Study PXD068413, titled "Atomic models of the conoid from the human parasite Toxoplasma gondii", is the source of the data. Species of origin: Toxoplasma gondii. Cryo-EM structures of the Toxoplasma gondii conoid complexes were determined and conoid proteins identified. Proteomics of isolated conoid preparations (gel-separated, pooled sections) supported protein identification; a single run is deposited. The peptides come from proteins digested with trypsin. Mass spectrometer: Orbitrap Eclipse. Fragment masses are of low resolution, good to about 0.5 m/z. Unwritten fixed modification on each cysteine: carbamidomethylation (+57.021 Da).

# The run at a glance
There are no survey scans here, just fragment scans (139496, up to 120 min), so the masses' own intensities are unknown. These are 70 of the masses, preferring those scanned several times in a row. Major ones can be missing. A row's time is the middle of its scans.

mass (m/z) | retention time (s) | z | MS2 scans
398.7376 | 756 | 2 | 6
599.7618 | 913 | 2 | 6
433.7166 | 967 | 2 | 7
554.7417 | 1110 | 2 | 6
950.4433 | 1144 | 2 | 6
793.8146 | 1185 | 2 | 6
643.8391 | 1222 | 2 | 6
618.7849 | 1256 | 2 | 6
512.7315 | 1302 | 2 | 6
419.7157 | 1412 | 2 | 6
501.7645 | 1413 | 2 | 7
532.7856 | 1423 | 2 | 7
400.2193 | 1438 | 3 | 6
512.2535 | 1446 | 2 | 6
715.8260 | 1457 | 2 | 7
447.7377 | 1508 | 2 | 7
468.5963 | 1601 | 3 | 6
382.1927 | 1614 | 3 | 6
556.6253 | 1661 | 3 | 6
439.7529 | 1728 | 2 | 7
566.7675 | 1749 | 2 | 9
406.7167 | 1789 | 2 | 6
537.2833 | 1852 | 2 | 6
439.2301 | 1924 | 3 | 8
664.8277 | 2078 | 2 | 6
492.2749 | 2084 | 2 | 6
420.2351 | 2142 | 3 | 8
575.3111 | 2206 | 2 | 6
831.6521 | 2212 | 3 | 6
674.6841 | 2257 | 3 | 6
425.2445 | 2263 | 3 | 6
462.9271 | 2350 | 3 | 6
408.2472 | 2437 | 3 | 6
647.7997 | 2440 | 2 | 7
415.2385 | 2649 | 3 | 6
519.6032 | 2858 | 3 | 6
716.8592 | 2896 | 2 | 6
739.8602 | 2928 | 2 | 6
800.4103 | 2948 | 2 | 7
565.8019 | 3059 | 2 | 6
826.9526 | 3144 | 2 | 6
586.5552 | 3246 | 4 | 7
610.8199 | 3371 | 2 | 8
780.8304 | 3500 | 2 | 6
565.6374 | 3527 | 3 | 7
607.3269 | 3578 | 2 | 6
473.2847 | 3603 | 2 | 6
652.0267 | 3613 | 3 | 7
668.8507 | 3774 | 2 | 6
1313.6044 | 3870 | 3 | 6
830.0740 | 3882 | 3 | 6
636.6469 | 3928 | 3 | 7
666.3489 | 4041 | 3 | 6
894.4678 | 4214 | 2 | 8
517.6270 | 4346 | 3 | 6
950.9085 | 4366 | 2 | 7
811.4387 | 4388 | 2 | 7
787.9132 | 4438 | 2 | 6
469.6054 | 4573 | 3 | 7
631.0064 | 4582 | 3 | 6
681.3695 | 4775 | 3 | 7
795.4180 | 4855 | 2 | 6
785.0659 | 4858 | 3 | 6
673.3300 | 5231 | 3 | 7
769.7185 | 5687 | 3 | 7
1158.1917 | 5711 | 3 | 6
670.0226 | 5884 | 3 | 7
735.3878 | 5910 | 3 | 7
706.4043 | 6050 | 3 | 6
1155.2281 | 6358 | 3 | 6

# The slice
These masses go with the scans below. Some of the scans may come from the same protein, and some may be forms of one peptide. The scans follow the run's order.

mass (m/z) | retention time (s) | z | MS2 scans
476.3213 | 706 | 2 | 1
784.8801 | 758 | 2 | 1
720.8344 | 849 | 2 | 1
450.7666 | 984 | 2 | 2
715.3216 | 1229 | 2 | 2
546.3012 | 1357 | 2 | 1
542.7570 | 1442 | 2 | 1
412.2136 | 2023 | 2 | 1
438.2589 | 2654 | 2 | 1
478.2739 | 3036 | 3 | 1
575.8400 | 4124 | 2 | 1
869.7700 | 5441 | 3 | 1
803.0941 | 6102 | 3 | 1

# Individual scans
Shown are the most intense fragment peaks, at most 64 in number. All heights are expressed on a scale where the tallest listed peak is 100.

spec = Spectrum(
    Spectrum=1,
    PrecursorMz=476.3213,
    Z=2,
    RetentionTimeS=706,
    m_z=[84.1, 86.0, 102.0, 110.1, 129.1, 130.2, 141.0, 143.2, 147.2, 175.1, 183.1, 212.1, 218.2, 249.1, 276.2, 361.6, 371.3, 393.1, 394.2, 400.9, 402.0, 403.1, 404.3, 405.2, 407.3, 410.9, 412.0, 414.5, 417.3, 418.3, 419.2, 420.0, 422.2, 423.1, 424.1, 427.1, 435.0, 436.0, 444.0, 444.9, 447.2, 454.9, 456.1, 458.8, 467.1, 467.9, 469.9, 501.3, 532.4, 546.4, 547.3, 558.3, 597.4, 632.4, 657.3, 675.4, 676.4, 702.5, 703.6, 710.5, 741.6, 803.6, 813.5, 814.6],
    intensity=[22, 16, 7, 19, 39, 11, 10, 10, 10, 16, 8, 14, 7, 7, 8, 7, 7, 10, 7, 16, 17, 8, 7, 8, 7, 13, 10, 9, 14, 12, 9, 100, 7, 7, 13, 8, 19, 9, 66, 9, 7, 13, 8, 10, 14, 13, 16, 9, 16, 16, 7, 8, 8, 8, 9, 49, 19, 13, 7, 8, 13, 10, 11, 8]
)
Proposed sequence: LPAKKPVAK, weak, 45%
What each peak is: 147.2 y1, 218.2 y2, 414.5 y4, 741.6 y7, 371.3 y7++, 420.0 y8++, 129.1 y1-H2O, 183.1 a2

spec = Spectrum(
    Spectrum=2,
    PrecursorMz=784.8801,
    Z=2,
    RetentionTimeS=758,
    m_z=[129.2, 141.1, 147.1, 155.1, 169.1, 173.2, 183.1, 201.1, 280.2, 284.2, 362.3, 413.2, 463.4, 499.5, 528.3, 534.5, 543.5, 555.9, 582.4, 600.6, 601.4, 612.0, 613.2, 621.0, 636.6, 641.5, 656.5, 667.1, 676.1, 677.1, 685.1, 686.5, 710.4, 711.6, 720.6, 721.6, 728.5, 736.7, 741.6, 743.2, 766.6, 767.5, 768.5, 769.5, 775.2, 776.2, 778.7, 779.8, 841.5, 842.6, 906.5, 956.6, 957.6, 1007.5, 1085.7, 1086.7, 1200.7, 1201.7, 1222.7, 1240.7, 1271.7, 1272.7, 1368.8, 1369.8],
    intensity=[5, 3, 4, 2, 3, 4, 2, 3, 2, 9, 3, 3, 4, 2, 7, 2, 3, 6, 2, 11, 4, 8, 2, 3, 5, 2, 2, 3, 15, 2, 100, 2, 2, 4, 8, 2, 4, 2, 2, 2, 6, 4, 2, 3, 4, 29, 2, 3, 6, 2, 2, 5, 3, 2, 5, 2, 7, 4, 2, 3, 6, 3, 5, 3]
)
Proposed sequence: EAPADEDLQHTSKK, very strong, 99%
What each peak is: 147.1 y1, 362.3 y3, 463.4 y4, 600.6 y5, 728.5 y6, 956.6 y8, 1085.7 y9, 543.5 y9++, 1200.7 y10, 1271.7 y11, 636.6 y11++, 1368.8 y12, 685.1 y12++, 720.6 y13++, 201.1 b2, 129.2 y1-H2O, 676.1 y12-H2O++, 183.1 b2-H2O, 280.2 b3-H2O, 173.2 a2, 776.2 parent-H2O++, 601.4 y5 iso1, 957.6 y8 iso1, 1086.7 y9 iso1, 1201.7 y10 iso1, 1272.7 y11 iso1, 1369.8 y12 iso1

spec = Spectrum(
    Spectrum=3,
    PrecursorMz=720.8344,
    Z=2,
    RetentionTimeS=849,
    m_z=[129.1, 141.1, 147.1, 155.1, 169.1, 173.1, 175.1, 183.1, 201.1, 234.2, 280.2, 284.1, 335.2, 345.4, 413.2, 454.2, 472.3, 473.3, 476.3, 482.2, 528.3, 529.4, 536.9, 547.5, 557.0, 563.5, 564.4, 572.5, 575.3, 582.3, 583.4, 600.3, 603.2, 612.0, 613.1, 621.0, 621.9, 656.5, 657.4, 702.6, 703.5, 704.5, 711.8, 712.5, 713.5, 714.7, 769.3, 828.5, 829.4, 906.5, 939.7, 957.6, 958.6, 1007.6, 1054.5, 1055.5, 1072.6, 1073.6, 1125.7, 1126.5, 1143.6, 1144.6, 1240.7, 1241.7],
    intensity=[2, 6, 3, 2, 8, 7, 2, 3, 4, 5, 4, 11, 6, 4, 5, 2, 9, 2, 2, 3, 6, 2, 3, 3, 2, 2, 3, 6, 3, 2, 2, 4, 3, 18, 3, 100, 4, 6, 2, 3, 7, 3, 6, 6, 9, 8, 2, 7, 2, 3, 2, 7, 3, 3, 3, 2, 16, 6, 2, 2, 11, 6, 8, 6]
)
Compared with scan 2, the neutral mass is about 128.09 Da lighter. Shared peaks include scan 2's b2 and y1. Moved by the same mass: that scan's y3 to 234.2 (y2 here), y4 to 335.2 (y3 here), y5 to 472.3 (y4 here), y6 to 600.3 (y5 here), y8 to 828.5 (y7 here).
Proposed sequence: EAPADEDLQHTSK, very strong, 99%
What each peak is: 147.1 y1, 234.2 y2, 335.2 y3, 472.3 y4, 600.3 y5, 713.5 y6, 828.5 y7, 957.6 y8, 1072.6 y9, 536.9 y9++, 1143.6 y10, 572.5 y10++, 1240.7 y11, 621.0 y11++, 656.5 y12++, 201.1 b2, 129.1 y1-H2O, 583.4 y5-NH3, 1054.5 y9-H2O, 612.0 y11-H2O++, 280.2 b3-H2O, 473.3 y4 iso1, 829.4 y7 iso1, 958.6 y8 iso1, 1073.6 y9 iso1, 1144.6 y10 iso1, 1241.7 y11 iso1

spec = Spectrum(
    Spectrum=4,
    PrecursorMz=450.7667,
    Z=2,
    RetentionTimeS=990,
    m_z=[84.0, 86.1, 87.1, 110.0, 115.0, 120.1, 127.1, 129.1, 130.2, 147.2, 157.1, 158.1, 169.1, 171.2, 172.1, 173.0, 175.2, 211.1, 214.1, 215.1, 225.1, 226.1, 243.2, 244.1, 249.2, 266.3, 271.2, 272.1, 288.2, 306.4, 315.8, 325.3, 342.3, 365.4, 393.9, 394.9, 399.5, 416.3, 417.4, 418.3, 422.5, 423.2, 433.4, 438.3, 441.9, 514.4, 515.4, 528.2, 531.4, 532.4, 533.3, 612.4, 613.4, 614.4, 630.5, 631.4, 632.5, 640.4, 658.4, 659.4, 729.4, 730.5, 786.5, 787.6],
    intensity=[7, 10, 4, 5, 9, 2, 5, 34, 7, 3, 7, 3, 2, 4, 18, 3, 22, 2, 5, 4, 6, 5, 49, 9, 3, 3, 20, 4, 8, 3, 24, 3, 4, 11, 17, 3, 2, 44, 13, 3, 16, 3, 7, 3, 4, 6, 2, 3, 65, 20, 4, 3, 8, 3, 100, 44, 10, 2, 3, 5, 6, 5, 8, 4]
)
Proposed sequence: GGGVVDKLR, very strong, 99%
What each peak is: 175.2 y1, 288.2 y2, 416.3 y3, 531.4 y4, 630.5 y5, 315.8 y5++, 729.4 y6, 365.4 y6++, 786.5 y7, 393.9 y7++, 422.5 y8++, 115.0 b2, 172.1 b3, 271.2 b4, 514.4 y4-NH3, 612.4 y5-H2O, 342.3 a5, 86.1 immonium L/I, 417.4 y3 iso1, 515.4 y4-NH3 iso1, 532.4 y4 iso1, 631.4 y5 iso1, 787.6 y7 iso1

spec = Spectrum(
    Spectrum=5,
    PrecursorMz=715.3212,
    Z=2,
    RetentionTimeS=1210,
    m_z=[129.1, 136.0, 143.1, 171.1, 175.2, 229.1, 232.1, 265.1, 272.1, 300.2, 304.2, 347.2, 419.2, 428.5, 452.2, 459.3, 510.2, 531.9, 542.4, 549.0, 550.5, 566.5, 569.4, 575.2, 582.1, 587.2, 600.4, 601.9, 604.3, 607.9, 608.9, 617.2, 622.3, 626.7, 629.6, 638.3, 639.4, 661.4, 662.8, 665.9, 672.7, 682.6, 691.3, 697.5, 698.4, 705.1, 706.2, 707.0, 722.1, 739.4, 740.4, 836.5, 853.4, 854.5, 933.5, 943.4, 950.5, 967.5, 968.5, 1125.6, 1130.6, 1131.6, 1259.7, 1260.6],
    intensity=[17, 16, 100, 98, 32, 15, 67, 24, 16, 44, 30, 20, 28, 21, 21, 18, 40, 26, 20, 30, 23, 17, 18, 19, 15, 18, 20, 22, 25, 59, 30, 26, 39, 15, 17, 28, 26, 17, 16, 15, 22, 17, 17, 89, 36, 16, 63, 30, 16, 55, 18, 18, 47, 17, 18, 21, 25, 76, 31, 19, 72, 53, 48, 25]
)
Proposed sequence: AVEYNNTQYN[+0.9840]GR, very strong, 99%
What each peak is: 175.2 y1, 232.1 y2, 347.2 y3, 510.2 y4, 638.3 y5, 739.4 y6, 853.4 y7, 967.5 y8, 1130.6 y9, 1259.7 y10, 171.1 b2, 300.2 b3, 691.3 b6, 950.5 y8-NH3, 143.1 a2, 272.1 a3, 706.2 parent-H2O++, 136.0 immonium Y, 740.4 y6 iso1, 854.5 y7 iso1, 968.5 y8 iso1, 1131.6 y9 iso1, 1260.6 y10 iso1

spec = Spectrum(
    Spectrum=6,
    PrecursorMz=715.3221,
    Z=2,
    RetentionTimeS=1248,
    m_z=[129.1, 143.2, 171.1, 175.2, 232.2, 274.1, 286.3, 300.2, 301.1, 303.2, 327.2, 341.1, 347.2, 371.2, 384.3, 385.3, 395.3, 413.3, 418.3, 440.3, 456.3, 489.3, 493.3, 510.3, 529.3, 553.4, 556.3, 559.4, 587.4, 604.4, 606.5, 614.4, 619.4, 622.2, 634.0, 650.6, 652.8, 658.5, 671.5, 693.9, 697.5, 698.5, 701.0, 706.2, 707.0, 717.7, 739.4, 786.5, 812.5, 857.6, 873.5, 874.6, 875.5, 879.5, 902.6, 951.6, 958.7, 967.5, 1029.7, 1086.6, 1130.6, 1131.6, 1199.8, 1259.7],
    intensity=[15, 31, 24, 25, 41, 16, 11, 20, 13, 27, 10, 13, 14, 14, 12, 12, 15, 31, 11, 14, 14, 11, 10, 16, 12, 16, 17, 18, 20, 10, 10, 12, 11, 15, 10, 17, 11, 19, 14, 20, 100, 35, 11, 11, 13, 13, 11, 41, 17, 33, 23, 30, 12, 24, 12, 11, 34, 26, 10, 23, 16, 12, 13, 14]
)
Same precursor as scan 5. Shared peaks include that scan's b3, y1, y2, y3, y4, y6, y8 and y9.
Proposed sequence: AVEYNNTQYN[+0.9840]GR, very strong, 99%
What each peak is: 175.2 y1, 232.2 y2, 347.2 y3, 510.3 y4, 739.4 y6, 967.5 y8, 1130.6 y9, 171.1 b2, 300.2 b3, 493.3 y4-NH3, 559.4 b5-H2O, 143.2 a2, 1131.6 y9 iso1

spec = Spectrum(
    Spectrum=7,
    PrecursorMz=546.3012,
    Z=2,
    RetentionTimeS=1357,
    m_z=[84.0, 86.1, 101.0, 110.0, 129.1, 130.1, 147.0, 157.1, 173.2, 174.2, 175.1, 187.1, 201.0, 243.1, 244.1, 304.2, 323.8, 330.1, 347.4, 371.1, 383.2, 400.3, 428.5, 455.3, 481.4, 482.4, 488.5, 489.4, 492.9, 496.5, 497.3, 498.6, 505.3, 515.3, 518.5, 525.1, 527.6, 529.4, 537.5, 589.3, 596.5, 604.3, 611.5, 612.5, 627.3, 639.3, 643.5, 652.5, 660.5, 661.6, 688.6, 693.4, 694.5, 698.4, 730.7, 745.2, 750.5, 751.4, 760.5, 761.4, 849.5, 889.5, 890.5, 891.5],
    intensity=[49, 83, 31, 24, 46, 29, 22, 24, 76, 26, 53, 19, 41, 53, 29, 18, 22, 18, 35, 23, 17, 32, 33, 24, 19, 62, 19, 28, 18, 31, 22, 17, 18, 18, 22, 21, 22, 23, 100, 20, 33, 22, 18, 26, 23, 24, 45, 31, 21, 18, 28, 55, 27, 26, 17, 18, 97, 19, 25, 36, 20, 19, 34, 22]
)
Proposed sequence: GGQVGPPVPAGR, very strong, 99%
What each peak is: 175.1 y1, 400.3 y4, 596.5 y6, 693.4 y7, 347.4 y7++, 750.5 y8, 849.5 y9, 489.4 y10++, 243.1 b3, 157.1 y1-H2O, 383.2 y4-NH3, 481.4 y5-H2O, 889.5 a11, 537.5 parent-H2O++, 694.5 y7 iso1, 751.4 y8 iso1

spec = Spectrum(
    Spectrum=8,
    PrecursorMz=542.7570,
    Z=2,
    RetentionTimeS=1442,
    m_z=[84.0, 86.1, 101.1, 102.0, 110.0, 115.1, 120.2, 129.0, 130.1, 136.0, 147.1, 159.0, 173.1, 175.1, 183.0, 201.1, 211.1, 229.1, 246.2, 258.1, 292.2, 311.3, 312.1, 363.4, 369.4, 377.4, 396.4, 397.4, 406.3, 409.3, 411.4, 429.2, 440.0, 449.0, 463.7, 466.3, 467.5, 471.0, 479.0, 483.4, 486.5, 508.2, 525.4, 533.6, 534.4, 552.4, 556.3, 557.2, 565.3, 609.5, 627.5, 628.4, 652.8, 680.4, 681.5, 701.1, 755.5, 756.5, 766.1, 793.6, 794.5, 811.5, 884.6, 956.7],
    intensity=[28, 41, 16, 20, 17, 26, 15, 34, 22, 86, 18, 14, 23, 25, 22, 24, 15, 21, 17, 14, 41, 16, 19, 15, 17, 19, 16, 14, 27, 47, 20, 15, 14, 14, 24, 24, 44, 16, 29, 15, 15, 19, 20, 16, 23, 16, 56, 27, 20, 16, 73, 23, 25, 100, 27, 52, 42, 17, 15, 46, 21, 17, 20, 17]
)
Proposed sequence: EAEQAFYAR, very strong, 99%
What each peak is: 175.1 y1, 246.2 y2, 409.3 y3, 556.3 y4, 627.5 y5, 755.5 y6, 884.6 y7, 201.1 b2, 183.0 b2-H2O, 312.1 b3-H2O, 102.0 a1, 173.1 a2, 120.2 immonium F, 136.0 immonium Y, 557.2 y4 iso1, 628.4 y5 iso1, 756.5 y6 iso1

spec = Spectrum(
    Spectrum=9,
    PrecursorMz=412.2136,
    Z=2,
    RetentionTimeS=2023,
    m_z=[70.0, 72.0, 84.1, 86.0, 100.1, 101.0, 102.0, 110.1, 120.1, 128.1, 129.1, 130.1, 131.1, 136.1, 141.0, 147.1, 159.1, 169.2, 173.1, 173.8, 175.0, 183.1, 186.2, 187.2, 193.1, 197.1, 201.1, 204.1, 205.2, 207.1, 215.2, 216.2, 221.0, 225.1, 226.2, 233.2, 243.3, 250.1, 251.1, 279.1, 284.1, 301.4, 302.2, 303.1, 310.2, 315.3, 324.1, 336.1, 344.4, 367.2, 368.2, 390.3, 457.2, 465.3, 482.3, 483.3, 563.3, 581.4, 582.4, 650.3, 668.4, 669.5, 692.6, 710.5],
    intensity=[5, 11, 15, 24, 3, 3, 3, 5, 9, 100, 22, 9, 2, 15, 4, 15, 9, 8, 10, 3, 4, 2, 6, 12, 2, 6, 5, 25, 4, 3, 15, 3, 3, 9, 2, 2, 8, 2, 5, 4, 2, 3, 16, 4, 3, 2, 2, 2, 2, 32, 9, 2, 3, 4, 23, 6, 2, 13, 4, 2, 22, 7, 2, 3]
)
Proposed sequence: no confident match

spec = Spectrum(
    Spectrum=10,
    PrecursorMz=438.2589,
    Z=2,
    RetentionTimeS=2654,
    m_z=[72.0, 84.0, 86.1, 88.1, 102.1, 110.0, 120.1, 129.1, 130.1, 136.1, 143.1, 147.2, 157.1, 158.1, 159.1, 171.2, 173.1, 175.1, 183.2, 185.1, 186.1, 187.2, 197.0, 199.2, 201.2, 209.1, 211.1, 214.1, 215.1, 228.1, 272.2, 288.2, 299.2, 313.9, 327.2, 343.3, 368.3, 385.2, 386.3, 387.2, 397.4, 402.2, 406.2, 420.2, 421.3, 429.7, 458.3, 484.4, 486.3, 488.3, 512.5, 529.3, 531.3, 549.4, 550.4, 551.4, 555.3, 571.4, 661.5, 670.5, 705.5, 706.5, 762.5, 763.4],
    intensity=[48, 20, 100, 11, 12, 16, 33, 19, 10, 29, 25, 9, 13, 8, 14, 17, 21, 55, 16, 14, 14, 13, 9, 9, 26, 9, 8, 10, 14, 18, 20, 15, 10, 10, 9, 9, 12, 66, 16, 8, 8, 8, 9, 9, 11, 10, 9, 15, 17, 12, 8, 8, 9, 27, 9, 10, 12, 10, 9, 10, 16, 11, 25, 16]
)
Proposed sequence: LGGVGAVFR, strong, 85%
What each peak is: 175.1 y1, 421.3 y3, 549.4 y5, 705.5 y7, 762.5 y8, 171.2 b2, 228.1 b3, 327.2 b4, 157.1 y1-H2O, 211.1 b3-NH3, 143.1 a2, 72.0 immonium V, 120.1 immonium F, 550.4 y5 iso1, 763.4 y8 iso1

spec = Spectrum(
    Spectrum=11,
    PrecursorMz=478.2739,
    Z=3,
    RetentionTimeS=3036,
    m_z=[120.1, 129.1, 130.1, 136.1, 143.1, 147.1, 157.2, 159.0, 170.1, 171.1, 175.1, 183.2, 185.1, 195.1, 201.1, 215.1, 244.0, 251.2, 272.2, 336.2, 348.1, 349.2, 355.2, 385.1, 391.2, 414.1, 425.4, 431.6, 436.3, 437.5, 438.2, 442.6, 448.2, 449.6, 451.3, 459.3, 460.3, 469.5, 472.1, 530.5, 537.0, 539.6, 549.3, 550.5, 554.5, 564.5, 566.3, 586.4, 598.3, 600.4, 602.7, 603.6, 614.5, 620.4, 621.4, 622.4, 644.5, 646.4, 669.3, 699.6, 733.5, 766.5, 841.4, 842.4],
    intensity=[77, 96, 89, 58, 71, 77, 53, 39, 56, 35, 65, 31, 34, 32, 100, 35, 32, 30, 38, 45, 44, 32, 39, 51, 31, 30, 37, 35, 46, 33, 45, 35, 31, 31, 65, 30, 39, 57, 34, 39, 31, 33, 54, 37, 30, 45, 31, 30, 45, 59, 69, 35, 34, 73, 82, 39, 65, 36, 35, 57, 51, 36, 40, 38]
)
Proposed sequence: unknown

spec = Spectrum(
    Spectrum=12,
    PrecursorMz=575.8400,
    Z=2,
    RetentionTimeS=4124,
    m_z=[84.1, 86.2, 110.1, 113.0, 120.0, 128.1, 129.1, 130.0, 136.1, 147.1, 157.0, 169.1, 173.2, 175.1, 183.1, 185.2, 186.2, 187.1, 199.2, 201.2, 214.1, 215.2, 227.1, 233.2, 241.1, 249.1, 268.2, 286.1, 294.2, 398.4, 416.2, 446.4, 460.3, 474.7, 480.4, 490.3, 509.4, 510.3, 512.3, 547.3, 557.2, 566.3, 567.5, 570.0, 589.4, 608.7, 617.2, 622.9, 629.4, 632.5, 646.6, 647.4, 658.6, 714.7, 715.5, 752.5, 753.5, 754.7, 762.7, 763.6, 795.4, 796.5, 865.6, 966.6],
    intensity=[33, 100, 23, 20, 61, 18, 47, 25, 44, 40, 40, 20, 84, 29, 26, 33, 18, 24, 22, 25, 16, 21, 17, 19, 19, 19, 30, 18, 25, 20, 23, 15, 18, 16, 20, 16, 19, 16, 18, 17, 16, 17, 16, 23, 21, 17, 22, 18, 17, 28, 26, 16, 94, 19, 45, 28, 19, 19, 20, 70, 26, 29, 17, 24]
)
Proposed sequence: LATLYEIVTK, very strong, 99%
What each peak is: 147.1 y1, 460.3 y4, 589.4 y5, 752.5 y6, 865.6 y7, 966.6 y8, 185.2 b2, 286.1 b3, 129.1 y1-H2O, 268.2 b3-H2O, 157.0 a2, 136.1 immonium Y

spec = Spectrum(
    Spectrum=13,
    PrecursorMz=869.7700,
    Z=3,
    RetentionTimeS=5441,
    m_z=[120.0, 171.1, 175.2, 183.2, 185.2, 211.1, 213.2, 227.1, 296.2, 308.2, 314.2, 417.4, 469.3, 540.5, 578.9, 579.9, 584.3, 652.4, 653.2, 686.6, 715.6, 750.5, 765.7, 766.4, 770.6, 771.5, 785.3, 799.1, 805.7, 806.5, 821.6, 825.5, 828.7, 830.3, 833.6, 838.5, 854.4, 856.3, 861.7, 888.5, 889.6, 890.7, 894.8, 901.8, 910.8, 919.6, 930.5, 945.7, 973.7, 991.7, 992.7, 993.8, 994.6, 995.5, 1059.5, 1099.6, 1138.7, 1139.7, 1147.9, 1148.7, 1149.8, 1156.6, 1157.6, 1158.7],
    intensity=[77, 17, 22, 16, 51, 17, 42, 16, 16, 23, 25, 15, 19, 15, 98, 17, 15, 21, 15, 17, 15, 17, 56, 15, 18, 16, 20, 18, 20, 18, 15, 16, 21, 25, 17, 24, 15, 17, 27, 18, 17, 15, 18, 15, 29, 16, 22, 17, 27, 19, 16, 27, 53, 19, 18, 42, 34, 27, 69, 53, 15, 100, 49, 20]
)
Proposed sequence: LVTPPLPAPLFASFPECGEDHGQK, very strong, 99%
What each peak is: 469.3 y4, 584.3 y5, 770.6 y7, 930.5 y8, 1059.5 y9, 1156.6 y10, 578.9 y10++, 861.7 y15++, 945.7 y17++, 1147.9 y21++, 765.7 y21+++, 213.2 b2, 314.2 b3, 919.6 b17++, 1138.7 b21++, 296.2 b3-H2O, 185.2 a2, 120.0 immonium F, 1157.6 y10 iso1

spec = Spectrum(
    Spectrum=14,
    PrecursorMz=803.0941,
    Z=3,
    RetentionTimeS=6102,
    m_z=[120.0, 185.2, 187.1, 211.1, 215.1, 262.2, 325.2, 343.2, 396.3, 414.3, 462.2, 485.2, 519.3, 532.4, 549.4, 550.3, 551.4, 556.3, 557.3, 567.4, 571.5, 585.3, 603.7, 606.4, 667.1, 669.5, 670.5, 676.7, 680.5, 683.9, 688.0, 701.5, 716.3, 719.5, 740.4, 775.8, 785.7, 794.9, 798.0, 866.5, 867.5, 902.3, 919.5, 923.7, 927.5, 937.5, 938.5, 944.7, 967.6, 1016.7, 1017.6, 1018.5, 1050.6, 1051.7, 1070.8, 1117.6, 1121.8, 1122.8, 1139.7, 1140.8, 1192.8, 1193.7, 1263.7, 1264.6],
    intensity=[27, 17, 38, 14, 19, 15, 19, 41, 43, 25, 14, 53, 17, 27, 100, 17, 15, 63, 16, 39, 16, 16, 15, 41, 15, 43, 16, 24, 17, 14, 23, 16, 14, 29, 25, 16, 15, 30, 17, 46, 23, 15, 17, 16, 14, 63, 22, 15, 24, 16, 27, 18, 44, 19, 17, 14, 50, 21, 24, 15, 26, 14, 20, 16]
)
Proposed sequence: DPSPALSPSAFVVTASSLLPHSAR, strong, 90%
What each peak is: 567.4 y5, 680.5 y6, 967.6 y9, 1139.7 y11, 669.5 y13++, 923.7 b10, 1070.8 b11, 585.3 b12++, 1117.6 b23++, 676.7 b14-H2O++, 185.2 a2, 120.0 immonium F, 1140.8 y11 iso1

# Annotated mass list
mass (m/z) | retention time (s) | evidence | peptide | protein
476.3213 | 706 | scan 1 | LPAKKPVAK (only a guess) | RNA recognition motif-containing protein (A0A125YWS3), if the peptide is right
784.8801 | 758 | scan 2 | EAPADEDLQHTSKK | RNA recognition motif-containing protein (A0A125YWS3)
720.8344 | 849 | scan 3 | EAPADEDLQHTSK | RNA recognition motif-containing protein (A0A125YWS3)
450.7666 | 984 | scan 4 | GGGVVDKLR | RNA recognition motif-containing protein (A0A125YWS3)
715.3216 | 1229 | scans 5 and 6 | AVEYNNTQYN[+0.9840]GR | RNA recognition motif-containing protein (A0A125YWS3)
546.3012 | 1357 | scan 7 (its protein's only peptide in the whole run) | GGQVGPPVPAGR | Regulator of chromosome condensation (RCC1) repeat-containing protein (A0A125YSR5) (rests on one peptide)
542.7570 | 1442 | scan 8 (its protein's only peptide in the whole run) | EAEQAFYAR | Small ribosomal subunit protein mS23 (S8G6C8) (rests on one peptide)
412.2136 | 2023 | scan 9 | unassigned | -
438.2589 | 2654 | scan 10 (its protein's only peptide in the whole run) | LGGVGAVFR | Uncharacterized protein (S8EXH1) (rests on one peptide)
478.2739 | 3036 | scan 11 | unassigned | -
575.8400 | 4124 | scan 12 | LATLYEIVTK | Spc97 / Spc98 family protein (S8F8M2)
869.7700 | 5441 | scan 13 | LVTPPLPAPLFASFPECGEDHGQK | Spc97 / Spc98 family protein (S8F8M2)
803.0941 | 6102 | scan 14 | DPSPALSPSAFVVTASSLLPHSAR | Spc97 / Spc98 family protein (S8F8M2)

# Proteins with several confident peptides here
- Scans 2, 3, 4, 5 and 6: 4 peptides of RNA recognition motif-containing protein (TGME49_291930, A0A125YWS3). These scans cover residues 408-421, 435-443 and 496-507 of its 705 residues. Scan 1 may belong here too.
- Scans 12, 13 and 14: 3 peptides of Spc97 / Spc98 family protein (TGME49_209970, S8F8M2). These scans cover residues 185-194, 204-227 and 1861-1884 of its 2019 residues.